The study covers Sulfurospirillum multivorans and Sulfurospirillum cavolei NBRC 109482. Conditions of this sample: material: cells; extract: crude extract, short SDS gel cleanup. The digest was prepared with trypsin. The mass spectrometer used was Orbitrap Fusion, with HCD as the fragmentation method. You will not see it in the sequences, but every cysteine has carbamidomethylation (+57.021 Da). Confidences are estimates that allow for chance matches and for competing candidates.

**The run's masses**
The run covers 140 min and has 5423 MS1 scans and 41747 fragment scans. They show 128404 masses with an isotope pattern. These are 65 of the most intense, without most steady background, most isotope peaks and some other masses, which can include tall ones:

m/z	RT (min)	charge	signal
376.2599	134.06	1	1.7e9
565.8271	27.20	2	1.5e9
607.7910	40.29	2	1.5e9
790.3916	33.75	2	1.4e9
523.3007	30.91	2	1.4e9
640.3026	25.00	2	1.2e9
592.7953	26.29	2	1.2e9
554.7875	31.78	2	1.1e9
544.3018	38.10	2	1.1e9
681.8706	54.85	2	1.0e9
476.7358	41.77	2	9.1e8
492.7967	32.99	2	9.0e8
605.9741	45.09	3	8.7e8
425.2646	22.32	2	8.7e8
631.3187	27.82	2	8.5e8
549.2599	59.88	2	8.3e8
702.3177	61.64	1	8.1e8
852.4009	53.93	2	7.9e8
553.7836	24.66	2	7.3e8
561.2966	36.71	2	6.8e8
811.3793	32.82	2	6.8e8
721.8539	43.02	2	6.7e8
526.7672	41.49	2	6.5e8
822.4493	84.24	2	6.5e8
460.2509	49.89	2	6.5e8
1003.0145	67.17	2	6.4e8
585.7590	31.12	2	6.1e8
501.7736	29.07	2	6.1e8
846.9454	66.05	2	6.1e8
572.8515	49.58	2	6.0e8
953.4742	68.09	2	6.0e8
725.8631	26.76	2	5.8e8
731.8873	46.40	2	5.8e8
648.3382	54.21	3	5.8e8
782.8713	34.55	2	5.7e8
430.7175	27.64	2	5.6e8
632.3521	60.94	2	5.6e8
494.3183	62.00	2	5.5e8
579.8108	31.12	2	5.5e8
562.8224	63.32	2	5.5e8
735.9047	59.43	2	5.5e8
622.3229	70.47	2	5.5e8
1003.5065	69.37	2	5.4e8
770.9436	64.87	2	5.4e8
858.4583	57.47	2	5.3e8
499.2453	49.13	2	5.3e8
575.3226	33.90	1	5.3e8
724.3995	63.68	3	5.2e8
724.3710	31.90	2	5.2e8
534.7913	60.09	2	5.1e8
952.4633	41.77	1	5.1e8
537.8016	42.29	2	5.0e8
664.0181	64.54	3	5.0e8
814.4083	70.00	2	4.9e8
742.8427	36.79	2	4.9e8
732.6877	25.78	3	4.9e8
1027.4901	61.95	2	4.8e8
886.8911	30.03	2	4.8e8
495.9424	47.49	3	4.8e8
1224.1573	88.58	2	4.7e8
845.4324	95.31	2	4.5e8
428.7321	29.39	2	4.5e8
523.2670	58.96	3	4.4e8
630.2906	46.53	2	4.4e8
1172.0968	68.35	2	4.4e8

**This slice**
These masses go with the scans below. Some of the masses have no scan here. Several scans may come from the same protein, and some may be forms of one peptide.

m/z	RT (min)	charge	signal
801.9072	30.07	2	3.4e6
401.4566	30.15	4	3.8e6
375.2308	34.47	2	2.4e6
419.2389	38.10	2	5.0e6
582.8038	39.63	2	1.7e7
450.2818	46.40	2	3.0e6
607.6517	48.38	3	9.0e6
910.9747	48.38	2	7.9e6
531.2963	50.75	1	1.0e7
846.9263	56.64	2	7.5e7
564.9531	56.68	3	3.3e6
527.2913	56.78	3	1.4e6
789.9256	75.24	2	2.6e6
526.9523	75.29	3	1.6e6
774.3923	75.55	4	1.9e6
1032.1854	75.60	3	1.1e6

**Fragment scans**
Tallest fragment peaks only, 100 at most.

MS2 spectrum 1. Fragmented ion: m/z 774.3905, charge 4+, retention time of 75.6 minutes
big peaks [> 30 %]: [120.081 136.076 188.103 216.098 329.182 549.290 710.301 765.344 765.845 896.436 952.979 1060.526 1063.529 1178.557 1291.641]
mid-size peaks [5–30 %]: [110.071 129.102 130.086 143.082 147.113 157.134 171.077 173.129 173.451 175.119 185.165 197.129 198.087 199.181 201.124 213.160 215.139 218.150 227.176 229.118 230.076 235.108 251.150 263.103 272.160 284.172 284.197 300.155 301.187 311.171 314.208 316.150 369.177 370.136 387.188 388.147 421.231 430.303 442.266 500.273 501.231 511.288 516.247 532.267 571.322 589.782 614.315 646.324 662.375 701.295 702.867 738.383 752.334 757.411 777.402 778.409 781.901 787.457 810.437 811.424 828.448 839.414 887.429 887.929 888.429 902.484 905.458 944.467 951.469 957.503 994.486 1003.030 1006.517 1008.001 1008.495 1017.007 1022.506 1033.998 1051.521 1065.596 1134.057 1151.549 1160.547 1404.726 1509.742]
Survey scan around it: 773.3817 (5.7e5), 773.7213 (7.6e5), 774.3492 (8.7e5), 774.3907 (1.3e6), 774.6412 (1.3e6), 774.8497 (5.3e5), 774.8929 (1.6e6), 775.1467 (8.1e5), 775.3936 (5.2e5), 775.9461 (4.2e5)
Fragment assignments:
110.071: imm(H)
120.081: imm(F)
129.102: y1-H2O
130.086: y1-NH3
147.113: y1
173.129: int(LS-CO)
188.103: a2
197.129: int(TL-H2O)
198.087: b2-H2O
199.181: int(LL-CO)
201.124: int(LS)
215.139: int(TL)
216.098: b2
227.176: int(LL)
229.118: int(LD)
230.076: int(ND)
235.108: int(FS)
272.160: int(SAL)
284.172: y2
300.155: int(LDA)
301.187: a3
311.171: b3-H2O
314.208: int(LLS)
316.150: int(SLD)
329.182: b3
387.188: int(SLDA)
388.147: int(NDSA)
421.231: y3
442.266: b4
511.288: b5-H2O
532.267: y10^2
549.290: y5
589.782: y11^2
646.324: y12^2
662.375: y6
702.867: y13^2
738.383: y14^2
757.411: b7
777.402: y7
781.901: y15^2
810.437: b8-H2O
811.424: b8-NH3
828.448: b8
839.414: y16^2
887.429: y17-H2O^2
887.929: y17-NH3^2
888.429: y8-NH3
896.436: y17^2
905.458: y8
944.467: y18-NH3^2
952.979: y18^2
957.503: b9-H2O
1006.517: y9
1008.001: y19-H2O^2
1008.495: y19-NH3^2
1017.007: y19^2
1051.521: y20-H2O^2
1060.526: y20^2
1063.529: y10
1134.057: y21^2
1160.547: y11-H2O
1178.557: y11
1291.641: y12
1404.726: y13
Peptide: NTLLSLDAFSQLNDSALIDGTQDIGAHHK [0.99]

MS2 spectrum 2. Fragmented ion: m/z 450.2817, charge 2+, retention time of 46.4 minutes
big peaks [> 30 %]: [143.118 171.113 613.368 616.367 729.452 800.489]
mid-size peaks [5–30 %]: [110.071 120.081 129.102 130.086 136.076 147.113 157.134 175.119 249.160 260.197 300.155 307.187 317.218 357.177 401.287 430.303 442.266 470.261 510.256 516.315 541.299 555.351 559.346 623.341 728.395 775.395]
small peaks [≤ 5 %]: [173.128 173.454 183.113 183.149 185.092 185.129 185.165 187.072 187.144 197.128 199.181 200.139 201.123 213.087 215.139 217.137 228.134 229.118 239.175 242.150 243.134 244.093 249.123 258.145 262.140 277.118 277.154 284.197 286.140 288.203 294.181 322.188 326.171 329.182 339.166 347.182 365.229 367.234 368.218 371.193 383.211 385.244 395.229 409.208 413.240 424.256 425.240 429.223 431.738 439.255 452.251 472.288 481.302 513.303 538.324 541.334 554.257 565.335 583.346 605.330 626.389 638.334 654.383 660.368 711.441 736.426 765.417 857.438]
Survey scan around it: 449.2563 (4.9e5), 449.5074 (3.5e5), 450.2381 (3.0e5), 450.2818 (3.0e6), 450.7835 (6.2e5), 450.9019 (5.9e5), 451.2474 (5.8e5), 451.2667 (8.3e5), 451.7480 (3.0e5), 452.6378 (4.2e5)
Fragment assignments:
129.102: y1-H2O
130.086: y1-NH3
143.118: a2
147.113: y1
157.134: int(AL-CO)
171.113: b2
185.129: int(AL)
187.072: int(GE)
215.139: int(EL-CO)
242.150: int(ALG)
243.134: int(EL)
260.197: y2
284.197: b3
300.155: int(LGE)
317.218: y3
357.177: int(GELG)
365.229: y7^2
371.193: int(ALGE)
413.240: int(LGEL)
430.303: y4
442.266: a5
452.251: b5-H2O
470.261: b5
541.334: y5-H2O
555.351: a6
559.346: y5
565.335: b6-H2O
583.346: b6
616.367: y6
711.441: y7-H2O
729.452: y7
800.489: y8
Peptide: VALGELGIK [0.99]
Probable second peptide in the scan: GLDPDLLR (2+, m/z 449.75): y1 175.119, b3 286.140, y2 288.203, y3 401.287, y4 516.315, y5 613.368, y6 728.395

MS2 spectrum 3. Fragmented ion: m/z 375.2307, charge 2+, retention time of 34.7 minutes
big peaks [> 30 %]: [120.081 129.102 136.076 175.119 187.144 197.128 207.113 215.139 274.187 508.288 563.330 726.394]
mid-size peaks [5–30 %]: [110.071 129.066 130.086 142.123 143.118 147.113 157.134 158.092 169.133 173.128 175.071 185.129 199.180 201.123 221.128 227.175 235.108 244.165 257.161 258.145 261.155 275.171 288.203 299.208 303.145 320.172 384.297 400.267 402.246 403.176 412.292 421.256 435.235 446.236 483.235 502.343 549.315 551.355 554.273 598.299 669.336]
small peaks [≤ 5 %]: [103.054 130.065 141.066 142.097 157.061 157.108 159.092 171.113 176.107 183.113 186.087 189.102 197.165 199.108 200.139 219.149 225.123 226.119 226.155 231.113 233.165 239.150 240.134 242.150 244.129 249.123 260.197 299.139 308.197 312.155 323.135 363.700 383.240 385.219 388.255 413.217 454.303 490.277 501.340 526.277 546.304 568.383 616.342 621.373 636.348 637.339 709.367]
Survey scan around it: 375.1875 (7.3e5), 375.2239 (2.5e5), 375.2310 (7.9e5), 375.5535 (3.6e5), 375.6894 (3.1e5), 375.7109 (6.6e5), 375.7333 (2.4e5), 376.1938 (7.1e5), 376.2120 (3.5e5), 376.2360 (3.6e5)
Fragment assignments: none made
Peptide: not identified

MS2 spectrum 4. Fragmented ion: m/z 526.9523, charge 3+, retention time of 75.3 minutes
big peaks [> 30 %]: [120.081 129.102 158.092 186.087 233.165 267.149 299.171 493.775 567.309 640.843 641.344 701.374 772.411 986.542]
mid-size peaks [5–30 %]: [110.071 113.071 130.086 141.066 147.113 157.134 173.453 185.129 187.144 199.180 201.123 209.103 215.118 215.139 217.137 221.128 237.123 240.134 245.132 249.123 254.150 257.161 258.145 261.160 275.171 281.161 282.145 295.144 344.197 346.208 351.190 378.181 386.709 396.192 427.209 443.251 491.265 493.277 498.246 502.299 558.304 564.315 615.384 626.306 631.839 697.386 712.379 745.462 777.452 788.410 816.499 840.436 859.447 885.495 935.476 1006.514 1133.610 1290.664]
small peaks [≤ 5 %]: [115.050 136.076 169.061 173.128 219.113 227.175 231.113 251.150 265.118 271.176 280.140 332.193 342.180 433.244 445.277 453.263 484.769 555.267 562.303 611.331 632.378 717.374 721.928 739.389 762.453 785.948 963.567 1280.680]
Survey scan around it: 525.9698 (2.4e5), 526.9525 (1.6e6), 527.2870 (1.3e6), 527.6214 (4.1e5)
Fragment assignments:
110.071: imm(H)
120.081: imm(F)
129.102: y1-H2O
130.086: y1-NH3
147.113: y1
157.134: int(AI-CO)
158.092: a2
169.061: b2-NH3
185.129: int(AI)
186.087: b2
187.144: int(TL-CO)
209.103: int(AH)
215.139: int(TL)
219.113: int(AF)
221.128: int(FT-CO)
231.113: int(FT-H2O)
233.165: int(IF-CO)
249.123: int(FT)
257.161: y2-H2O
258.145: y2-NH3
261.160: int(IF)
267.149: int(FF-CO)
271.176: a3
275.171: y2
280.140: int(AHA)
281.161: b3-H2O
282.145: b3-NH3
295.144: int(FF)
299.171: b3
346.208: y3
351.190: y6^2
378.181: int(FFT-H2O)
386.709: y7^2
396.192: int(FFT)
427.209: int(AHAF)
433.244: int(FTLA)
443.251: y8^2
484.769: y9-H2O^2
493.277: y4
493.775: y9^2
558.304: y10-H2O^2
564.315: y5
567.309: y10^2
631.839: y11-H2O^2
640.843: y11^2
641.344: y11^2+i
697.386: y12^2
701.374: y6
772.411: y7
885.495: y8
986.542: y9
1133.610: y10
1280.680: y11
Peptide: NAIFFTLAHAFAQK [0.99]

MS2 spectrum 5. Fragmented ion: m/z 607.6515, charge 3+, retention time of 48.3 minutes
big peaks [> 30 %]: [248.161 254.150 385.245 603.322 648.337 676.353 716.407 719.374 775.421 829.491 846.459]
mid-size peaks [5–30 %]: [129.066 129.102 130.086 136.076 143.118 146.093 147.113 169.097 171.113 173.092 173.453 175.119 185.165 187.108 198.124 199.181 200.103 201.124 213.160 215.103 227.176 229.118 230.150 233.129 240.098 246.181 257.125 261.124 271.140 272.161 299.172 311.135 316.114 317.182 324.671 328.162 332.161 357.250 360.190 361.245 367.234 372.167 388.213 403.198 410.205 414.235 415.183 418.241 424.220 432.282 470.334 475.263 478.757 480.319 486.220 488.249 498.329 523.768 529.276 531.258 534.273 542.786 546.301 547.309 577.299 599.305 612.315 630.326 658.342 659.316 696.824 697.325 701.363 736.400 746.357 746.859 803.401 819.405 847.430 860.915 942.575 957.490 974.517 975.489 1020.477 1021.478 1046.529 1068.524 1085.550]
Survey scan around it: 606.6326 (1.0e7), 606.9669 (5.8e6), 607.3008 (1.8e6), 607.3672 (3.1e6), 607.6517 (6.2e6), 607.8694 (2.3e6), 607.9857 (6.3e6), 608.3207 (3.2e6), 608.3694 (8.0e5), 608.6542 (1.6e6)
Fragment assignments:
129.102: y1-H2O
130.086: y1-NH3
136.076: imm(Y)
143.118: int(AV-CO)
147.113: y1
171.113: int(AV)
198.124: b2-H2O
200.103: int(AQ)
201.124: int(VE-CO)
229.118: int(VE)
230.150: y2-H2O
233.129: int(PY-CO)
248.161: y2
257.125: int(QQ)
261.124: int(PY)
271.140: int(AAQ)
299.172: b3-H2O
316.114: int(EDA)
317.182: b3
324.671: b6^2
328.162: int(AQQ)
332.161: int(PYA)
360.190: b7^2
361.245: y3
388.213: y7^2
403.198: int(PYAA)
414.235: b4
415.183: int(AVED)
424.220: b8^2
432.282: y4
478.757: y9-H2O^2
488.249: b9^2
523.768: b10^2
531.258: int(PYAAQ)
542.786: y10-H2O^2
547.309: y5
577.299: b5
630.326: b6-H2O
648.337: b6
658.342: y6-H2O
659.316: int(PYAAQQ)
676.353: y6
701.363: b7-H2O
719.374: b7
775.421: y7
846.459: y8
847.430: b8
974.517: y9
975.489: b9
1046.529: b10
1085.550: y10-NH3
Peptide: KSTPYAAQQAVEDALTK [0.99]
Probable second peptide in the scan: ATVLIIGAGGVSR (2+, m/z 607.37): b2 173.092, y1 175.119, b3 272.161, b4 385.245, y4 418.241, y5 475.263, b5 498.329, y6 546.301, y7 603.322, y8 716.407, y9 829.491, y10 942.575

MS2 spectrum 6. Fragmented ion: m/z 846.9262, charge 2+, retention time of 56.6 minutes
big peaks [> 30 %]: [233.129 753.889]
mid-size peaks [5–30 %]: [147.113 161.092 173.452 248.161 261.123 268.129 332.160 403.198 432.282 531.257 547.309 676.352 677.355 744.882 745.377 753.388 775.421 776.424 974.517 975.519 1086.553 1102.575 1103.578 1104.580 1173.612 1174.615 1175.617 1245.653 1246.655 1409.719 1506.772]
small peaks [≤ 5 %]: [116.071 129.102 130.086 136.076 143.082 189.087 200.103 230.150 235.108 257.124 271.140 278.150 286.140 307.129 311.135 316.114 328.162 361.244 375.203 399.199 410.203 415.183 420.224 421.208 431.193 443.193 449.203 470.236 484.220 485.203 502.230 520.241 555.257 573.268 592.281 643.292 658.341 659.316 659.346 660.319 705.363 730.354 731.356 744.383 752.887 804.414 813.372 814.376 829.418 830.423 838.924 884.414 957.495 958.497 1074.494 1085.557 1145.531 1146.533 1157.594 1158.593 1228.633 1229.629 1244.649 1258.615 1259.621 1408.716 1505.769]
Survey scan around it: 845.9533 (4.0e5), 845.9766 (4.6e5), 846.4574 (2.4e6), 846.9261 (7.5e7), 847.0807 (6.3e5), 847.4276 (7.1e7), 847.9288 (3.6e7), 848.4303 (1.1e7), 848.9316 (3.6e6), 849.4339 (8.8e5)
Against scan 5, this peptide measures about 128.09 Da lighter. The peaks in common include scan 5's y1, y2, y3, y4, y5, y6, y7 and y9. Moved by the same mass: that scan's b3 to 189.087 (b2 here), b4 to 286.140 (b3 here), b5 to 449.203 (b4 here), b6 to 520.241 (b5 here).
Fragment assignments:
129.102: y1-H2O
130.086: y1-NH3
136.076: imm(Y)
147.113: y1
161.092: a2
189.087: b2
230.150: y2-H2O
248.161: y2
268.129: b3-H2O
271.140: int(AAQ)
286.140: b3
316.114: int(EDA)
328.162: int(AQQ)
332.160: int(PYA)
361.244: y3
399.199: int(AAQQ)
403.198: int(PYAA)
415.183: int(AVED)
421.208: a4
431.193: b4-H2O
432.282: y4
449.203: b4
502.230: b5-H2O
520.241: b5
531.257: int(PYAAQ)
547.309: y5
573.268: b6-H2O
658.341: y6-H2O
659.316: int(PYAAQQ)
676.352: y6
752.887: y14^2
775.421: y7
957.495: y9-NH3
974.517: y9
1085.557: y10-NH3
1102.575: y10
1146.533: b11
1173.612: y11
1244.649: y12
Peptide: STPYAAQQAVEDALTK [0.99]

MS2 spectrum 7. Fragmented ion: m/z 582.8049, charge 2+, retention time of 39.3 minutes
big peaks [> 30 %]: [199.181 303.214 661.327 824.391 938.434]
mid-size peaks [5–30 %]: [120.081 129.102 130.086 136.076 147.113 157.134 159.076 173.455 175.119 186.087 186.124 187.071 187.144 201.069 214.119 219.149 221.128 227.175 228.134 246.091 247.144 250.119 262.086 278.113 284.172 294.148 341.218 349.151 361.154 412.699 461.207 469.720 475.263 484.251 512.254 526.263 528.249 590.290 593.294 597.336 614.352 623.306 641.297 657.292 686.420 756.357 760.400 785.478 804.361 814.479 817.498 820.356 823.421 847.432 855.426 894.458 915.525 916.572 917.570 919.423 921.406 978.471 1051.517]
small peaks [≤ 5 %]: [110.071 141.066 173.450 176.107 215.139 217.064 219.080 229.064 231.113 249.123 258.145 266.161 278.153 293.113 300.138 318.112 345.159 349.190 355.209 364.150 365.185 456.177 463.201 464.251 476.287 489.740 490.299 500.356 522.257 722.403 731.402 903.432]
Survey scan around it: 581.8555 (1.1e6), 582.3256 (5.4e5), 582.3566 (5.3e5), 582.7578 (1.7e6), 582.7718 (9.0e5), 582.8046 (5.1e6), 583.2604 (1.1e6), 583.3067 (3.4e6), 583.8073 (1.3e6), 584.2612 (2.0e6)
Fragment assignments:
120.081: imm(F)
175.119: y1
228.134: b2
590.290: b5
661.327: b6
Peptide: NLSFQAISER [0.45]; FSNEFVRHK picked at isotope +1 [0.10]
Different peptides fit this precursor.
Probable second peptide in the scan: DAMSYIEAHK (2+, m/z 582.77): y1 147.113, b2 187.071, y2 284.172, b3 318.112, y3 355.209, y4 484.251, y5 597.336, y6 760.400, y7 847.432, y8 978.471

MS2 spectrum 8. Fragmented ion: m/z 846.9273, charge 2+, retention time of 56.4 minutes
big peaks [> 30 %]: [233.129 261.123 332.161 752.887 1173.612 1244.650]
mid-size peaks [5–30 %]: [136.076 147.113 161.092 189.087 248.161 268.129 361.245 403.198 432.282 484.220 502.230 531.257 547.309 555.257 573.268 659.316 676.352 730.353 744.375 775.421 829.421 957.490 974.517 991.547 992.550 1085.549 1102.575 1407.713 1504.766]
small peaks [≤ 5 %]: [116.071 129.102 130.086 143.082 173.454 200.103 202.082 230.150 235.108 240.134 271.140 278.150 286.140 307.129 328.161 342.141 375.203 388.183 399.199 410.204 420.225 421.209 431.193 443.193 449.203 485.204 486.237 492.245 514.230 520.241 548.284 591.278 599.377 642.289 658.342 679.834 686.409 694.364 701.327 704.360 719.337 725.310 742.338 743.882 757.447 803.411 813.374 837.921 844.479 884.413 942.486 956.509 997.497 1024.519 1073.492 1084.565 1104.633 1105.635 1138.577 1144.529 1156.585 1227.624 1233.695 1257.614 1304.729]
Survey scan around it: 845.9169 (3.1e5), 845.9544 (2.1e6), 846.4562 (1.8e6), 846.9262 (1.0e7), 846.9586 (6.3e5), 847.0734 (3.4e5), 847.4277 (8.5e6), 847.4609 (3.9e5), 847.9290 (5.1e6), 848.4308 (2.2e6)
Same precursor as scan 6 and at about the same time. The peaks in common include that scan's y5, y6, y7, y9, y10, y11, y12 and y14^2.
Fragment assignments:
129.102: y1-H2O
130.086: y1-NH3
136.076: imm(Y)
143.082: int(AA)
147.113: y1
161.092: a2
189.087: b2
200.103: int(AQ)
230.150: y2-H2O
233.129: int(PY-CO)
235.108: int(YA)
248.161: y2
261.123: int(PY)
268.129: b3-H2O
271.140: int(AAQ)
286.140: b3
328.161: int(AQQ)
332.161: int(PYA)
361.245: y3
399.199: int(AAQQ)
403.198: int(PYAA)
421.209: a4
431.193: b4-H2O
432.282: y4
449.203: b4
492.245: a5
502.230: b5-H2O
520.241: b5
531.257: int(PYAAQ)
547.309: y5
573.268: b6-H2O
591.278: b6
658.342: y6-H2O
659.316: int(PYAAQQ)
676.352: y6
701.327: b7-H2O
704.360: y13^2
719.337: b7
743.882: y14-H2O^2
744.375: y14-NH3^2
752.887: y14^2
775.421: y7
803.411: y15^2
837.921: prec-H2O^2
956.509: y9-H2O
957.490: y9-NH3
974.517: y9
1084.565: y10-H2O
1085.549: y10-NH3
1102.575: y10
1156.585: y11-NH3
1173.612: y11
1227.624: y12-NH3
1244.650: y12
1407.713: y13
1504.766: y14
Peptide: STPYAAQQAVEDALTK [0.99]
Probable second peptide in the scan: VSNSAQIFSASPELIK (2+, m/z 845.96): b4 388.183, y5 599.377, y6 686.409, y7 757.447, y8 844.479, y9 991.547, y10 1104.633

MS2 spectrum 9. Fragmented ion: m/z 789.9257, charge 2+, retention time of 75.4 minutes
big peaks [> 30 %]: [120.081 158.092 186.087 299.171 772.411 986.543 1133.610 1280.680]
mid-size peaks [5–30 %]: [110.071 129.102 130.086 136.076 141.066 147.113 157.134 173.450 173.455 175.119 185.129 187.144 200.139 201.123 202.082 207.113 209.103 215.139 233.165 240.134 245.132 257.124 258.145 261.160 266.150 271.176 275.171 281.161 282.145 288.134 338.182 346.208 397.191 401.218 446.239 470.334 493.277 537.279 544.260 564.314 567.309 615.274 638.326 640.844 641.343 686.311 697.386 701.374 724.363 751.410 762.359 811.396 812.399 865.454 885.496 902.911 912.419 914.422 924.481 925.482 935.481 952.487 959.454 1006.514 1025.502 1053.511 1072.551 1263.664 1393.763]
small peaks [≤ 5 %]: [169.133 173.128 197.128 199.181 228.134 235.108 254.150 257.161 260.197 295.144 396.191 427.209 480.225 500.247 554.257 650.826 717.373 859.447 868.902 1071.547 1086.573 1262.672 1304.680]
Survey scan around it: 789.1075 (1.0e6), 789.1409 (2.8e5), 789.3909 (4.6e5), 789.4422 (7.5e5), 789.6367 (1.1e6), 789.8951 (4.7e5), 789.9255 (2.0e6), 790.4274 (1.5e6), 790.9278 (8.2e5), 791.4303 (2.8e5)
The same neutral mass as scan 4, in a different charge state and at about the same time. The peaks in common include scan 4's y7, y8, y9, y10, y10^2, y11, y11^2 and y12^2.
Fragment assignments:
110.071: imm(H)
120.081: imm(F)
129.102: y1-H2O
130.086: y1-NH3
147.113: y1
157.134: int(AI-CO)
158.092: a2
185.129: int(AI)
186.087: b2
187.144: int(TL-CO)
197.128: int(TL-H2O)
209.103: int(AH)
215.139: int(TL)
233.165: int(IF-CO)
257.161: y2-H2O
258.145: y2-NH3
261.160: int(IF)
271.176: a3
275.171: y2
281.161: b3-H2O
282.145: b3-NH3
295.144: int(FF)
299.171: b3
346.208: y3
396.191: int(FFT)
427.209: int(AHAF)
446.239: b4
493.277: y4
564.314: y5
567.309: y10^2
640.844: y11^2
641.343: y11^2+i
697.386: y12^2
701.374: y6
772.411: y7
885.496: y8
986.543: y9
1086.573: b10
1133.610: y10
1262.672: y11-H2O
1263.664: y11-NH3
1280.680: y11
1304.680: b12
1393.763: y12
Peptide: NAIFFTLAHAFAQK [0.99]

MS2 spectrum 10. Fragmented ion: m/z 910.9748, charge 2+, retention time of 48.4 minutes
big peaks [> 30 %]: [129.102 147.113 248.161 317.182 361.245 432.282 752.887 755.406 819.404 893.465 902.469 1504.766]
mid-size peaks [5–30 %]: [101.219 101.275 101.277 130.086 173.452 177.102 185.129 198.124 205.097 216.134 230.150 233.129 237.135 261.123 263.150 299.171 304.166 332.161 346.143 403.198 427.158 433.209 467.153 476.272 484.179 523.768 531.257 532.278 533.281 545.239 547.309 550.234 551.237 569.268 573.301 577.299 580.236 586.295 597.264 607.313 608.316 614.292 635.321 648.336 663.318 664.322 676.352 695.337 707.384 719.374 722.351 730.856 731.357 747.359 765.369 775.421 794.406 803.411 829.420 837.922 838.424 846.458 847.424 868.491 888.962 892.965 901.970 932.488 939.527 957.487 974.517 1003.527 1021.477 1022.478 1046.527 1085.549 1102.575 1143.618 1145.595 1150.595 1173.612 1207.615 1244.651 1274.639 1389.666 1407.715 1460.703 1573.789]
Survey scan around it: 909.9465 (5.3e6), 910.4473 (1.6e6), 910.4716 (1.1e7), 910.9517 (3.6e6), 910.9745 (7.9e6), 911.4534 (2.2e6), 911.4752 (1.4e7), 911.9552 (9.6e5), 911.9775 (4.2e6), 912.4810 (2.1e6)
The same neutral mass as scan 5, at another charge and at about the same time. Recurring here: that scan's y2, y3, y4, y5, y6, y7, y8 and y9.
Fragment assignments:
129.102: y1-H2O
130.086: y1-NH3
147.113: y1
185.129: int(AL)
198.124: b2-H2O
216.134: b2
230.150: y2-H2O
233.129: int(PY-CO)
248.161: y2
261.123: int(PY)
299.171: b3-H2O
317.182: b3
332.161: int(PYA)
361.245: y3
403.198: int(PYAA)
432.282: y4
433.209: int(TPYA)
523.768: b10^2
531.257: int(PYAAQ)
547.309: y5
573.301: b11^2
577.299: b5
648.336: b6
676.352: y6
695.337: b13^2
719.374: b7
730.856: b14^2
731.357: b14^2+i
752.887: y14^2
775.421: y7
794.406: y15-H2O^2
803.411: y15^2
829.420: b8-H2O
837.922: b16^2
838.424: b16^2+i
846.458: y8
901.970: prec-H2O^2
902.469: prec-NH3^2
957.487: b9-H2O
974.517: y9
1046.527: b10
1085.549: y10-NH3
1102.575: y10
1145.595: b11
1173.612: y11
1244.651: y12
1274.639: b12
1389.666: b13
1407.715: y13
1460.703: b14
1504.766: y14
1573.789: b15
Peptide: KSTPYAAQQAVEDALTK [0.99]
Probable second peptide in the scan: TGGNNGIGFAIPSNM[+15.9949]VQK (2+, m/z 910.95): b7 614.292, y5 635.321, y6 722.351, y7 819.404, y8 932.488, y9 1003.527, y10 1150.595, y11 1207.615

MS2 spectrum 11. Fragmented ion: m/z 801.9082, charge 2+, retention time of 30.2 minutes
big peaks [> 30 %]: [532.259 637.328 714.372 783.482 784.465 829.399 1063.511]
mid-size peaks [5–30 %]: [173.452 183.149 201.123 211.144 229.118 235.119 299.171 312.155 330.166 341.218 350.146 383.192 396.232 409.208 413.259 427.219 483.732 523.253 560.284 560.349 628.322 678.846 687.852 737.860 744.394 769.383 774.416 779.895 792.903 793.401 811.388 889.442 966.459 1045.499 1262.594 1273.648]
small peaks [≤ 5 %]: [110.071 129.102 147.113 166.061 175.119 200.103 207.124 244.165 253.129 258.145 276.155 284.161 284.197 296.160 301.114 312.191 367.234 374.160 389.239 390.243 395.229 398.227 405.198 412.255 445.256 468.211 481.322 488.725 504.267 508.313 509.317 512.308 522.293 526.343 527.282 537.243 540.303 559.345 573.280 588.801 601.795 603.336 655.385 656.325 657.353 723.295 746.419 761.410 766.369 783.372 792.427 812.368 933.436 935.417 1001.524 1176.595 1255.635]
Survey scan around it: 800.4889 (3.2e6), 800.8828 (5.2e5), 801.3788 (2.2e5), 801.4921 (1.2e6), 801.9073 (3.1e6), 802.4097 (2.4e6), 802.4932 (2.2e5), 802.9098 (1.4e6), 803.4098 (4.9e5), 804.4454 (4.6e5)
Fragment assignments:
110.071: imm(H)
129.102: y1-H2O
147.113: y1
183.149: int(PL-CO)
201.123: a2
207.124: int(PH-CO)
211.144: int(PL)
229.118: b2
235.119: int(PH)
244.165: y2
312.155: b3-H2O
312.191: int(ITP)
330.166: b3
341.218: y3
350.146: int(PHN[+0.9840])
374.160: int(GCR)
409.208: b4-H2O
427.219: b4
445.256: int(PLPH)
483.732: y8^2
512.308: a5
522.293: b5-H2O
532.259: y9^2
540.303: b5
560.284: int(PLPHN[+0.9840])
588.801: y10^2
637.328: y11^2
657.353: y5
678.846: y12-H2O^2
687.852: y12^2
714.372: y6
723.295: int(PHN[+0.9840]GCR)
744.394: y13^2
746.419: a7
774.416: b7
792.903: prec-H2O^2
793.401: prec-NH3^2
812.368: y7-NH3
829.399: y7
889.442: b8
966.459: y8
1063.511: y9
1176.595: y10
1262.594: b11
1273.648: y11
Peptide: DITPLPHN[+0.9840]GCRPPK [0.99]

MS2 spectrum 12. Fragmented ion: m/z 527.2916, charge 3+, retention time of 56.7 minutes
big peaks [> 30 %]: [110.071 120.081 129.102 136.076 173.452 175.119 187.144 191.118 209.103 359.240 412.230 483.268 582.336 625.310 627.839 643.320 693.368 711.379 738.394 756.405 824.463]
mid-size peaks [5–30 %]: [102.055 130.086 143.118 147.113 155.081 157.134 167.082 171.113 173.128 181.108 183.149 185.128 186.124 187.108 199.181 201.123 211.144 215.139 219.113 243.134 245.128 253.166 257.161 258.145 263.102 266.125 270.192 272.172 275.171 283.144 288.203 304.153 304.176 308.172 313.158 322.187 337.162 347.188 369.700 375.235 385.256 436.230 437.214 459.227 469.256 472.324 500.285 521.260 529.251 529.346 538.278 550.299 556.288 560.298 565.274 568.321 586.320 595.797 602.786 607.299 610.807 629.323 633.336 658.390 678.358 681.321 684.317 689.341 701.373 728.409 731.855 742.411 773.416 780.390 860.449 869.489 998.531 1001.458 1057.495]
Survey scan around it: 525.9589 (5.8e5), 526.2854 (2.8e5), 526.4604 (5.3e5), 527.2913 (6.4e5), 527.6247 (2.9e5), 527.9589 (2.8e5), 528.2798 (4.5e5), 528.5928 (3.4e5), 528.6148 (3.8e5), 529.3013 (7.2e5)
Fragment assignments:
102.055: imm(E)
110.071: imm(H)
120.081: imm(F)
129.102: y1-H2O
130.086: y1-NH3
143.118: int(VA-CO)
147.113: y1
157.134: int(AL-CO)
171.113: int(VA)
173.128: int(SL-CO)
181.108: a2
185.128: int(AL)
201.123: int(SL)
209.103: b2
215.139: int(LE-CO)
243.134: int(LE)
257.161: y2-H2O
258.145: y2-NH3
266.125: int(HQ)
275.171: y2
304.176: b3-H2O
308.172: int(VAH)
313.158: b6-H2O^2
322.187: b3
337.162: int(AHQ)
347.188: y6-H2O^2
369.700: b7-H2O^2
412.230: y3
436.230: int(VAHQ)
437.214: int(EVAH)
469.256: b4
483.268: y4
538.278: b5-H2O
556.288: b5
582.336: y5
625.310: b6-H2O
643.320: b6
693.368: y6-H2O
711.379: y6
728.409: a7
738.394: b7-H2O
756.405: b7
824.463: y7
869.489: b8
998.531: b9
Peptide: HALFSSLLEVAHQK [0.99]

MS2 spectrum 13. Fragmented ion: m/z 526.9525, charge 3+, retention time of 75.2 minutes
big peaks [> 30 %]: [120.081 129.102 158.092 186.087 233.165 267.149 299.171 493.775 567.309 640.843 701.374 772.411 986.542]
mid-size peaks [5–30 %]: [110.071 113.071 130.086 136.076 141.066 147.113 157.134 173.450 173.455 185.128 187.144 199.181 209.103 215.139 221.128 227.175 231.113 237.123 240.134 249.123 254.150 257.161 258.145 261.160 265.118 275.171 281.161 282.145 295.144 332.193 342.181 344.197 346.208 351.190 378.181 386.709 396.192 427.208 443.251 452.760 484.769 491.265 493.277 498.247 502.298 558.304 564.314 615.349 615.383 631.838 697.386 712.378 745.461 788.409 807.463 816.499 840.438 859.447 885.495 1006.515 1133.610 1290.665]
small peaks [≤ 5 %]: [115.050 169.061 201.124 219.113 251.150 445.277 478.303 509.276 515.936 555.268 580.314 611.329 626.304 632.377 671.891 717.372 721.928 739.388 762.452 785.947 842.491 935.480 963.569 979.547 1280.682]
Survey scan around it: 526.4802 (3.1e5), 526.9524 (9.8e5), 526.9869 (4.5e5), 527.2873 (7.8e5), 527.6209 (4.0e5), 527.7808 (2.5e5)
Same precursor as scan 4 and at about the same time. Recurring here: that scan's y8^2, y9, y9^2, y10, y10^2, y11, y11^2 and y12^2.
Fragment assignments:
110.071: imm(H)
120.081: imm(F)
129.102: y1-H2O
130.086: y1-NH3
147.113: y1
157.134: int(AI-CO)
158.092: a2
169.061: b2-NH3
185.128: int(AI)
186.087: b2
187.144: int(TL-CO)
209.103: int(AH)
215.139: int(TL)
219.113: int(AF)
221.128: int(FT-CO)
231.113: int(FT-H2O)
233.165: int(IF-CO)
249.123: int(FT)
257.161: y2-H2O
258.145: y2-NH3
261.160: int(IF)
267.149: int(FF-CO)
275.171: y2
281.161: b3-H2O
282.145: b3-NH3
295.144: int(FF)
299.171: b3
346.208: y3
351.190: y6^2
378.181: int(FFT-H2O)
386.709: y7^2
396.192: int(FFT)
427.208: int(AHAF)
443.251: y8^2
484.769: y9-H2O^2
493.277: y4
493.775: y9^2
509.276: int(IFFT)
558.304: y10-H2O^2
564.314: y5
567.309: y10^2
631.838: y11-H2O^2
640.843: y11^2
697.386: y12^2
701.374: y6
772.411: y7
885.495: y8
986.542: y9
1133.610: y10
1280.682: y11
Peptide: NAIFFTLAHAFAQK [0.99]

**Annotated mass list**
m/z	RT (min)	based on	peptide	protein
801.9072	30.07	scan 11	DITPLPHN[+0.9840]GCRPPK	rpsK
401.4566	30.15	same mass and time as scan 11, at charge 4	DITPLPHN[+0.9840]GCRPPK	rpsK
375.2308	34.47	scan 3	unlabelled	-
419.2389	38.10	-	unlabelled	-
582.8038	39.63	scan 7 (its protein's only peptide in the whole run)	NLSFQAISER (only a guess)	Uncharacterized protein (A0A2D3WG29), if the peptide is right (rests on one peptide)
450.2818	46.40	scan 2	VALGELGIK	ATP-utilizing enzyme of the PP-loop superfamily (A0AA86DY93)
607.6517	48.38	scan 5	KSTPYAAQQAVEDALTK	rpsK
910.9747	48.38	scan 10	KSTPYAAQQAVEDALTK	rpsK
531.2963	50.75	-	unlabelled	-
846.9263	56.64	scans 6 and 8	STPYAAQQAVEDALTK	rpsK
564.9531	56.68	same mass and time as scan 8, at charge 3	STPYAAQQAVEDALTK	rpsK
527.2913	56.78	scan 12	HALFSSLLEVAHQK	ATP-utilizing enzyme of the PP-loop superfamily (A0AA86DY93)
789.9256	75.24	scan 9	NAIFFTLAHAFAQK	queC
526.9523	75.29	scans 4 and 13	NAIFFTLAHAFAQK	queC
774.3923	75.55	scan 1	NTLLSLDAFSQLNDSALIDGTQDIGAHHK	queC
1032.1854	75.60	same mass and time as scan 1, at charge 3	NTLLSLDAFSQLNDSALIDGTQDIGAHHK	queC

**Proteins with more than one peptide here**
- Scans 1, 4, 9 and 13: 2 peptides of 7-cyano-7-deazaguanine synthase (queC, A0AA86AP61). These scans cover residues 61-89 and 103-116 of its 226 residues.
- Scans 2 and 12: 2 peptides of ATP-utilizing enzyme of the PP-loop superfamily (SMUL_1676, A0AA86DY93). These scans cover residues 96-109 and 131-139 of its 267 residues.
- Scans 5, 6, 8, 10 and 11: 3 peptides of Small ribosomal subunit protein uS11 (rpsK, A0AA86ANG2). These scans cover residues 57-73 and 113-126 of its 130 residues.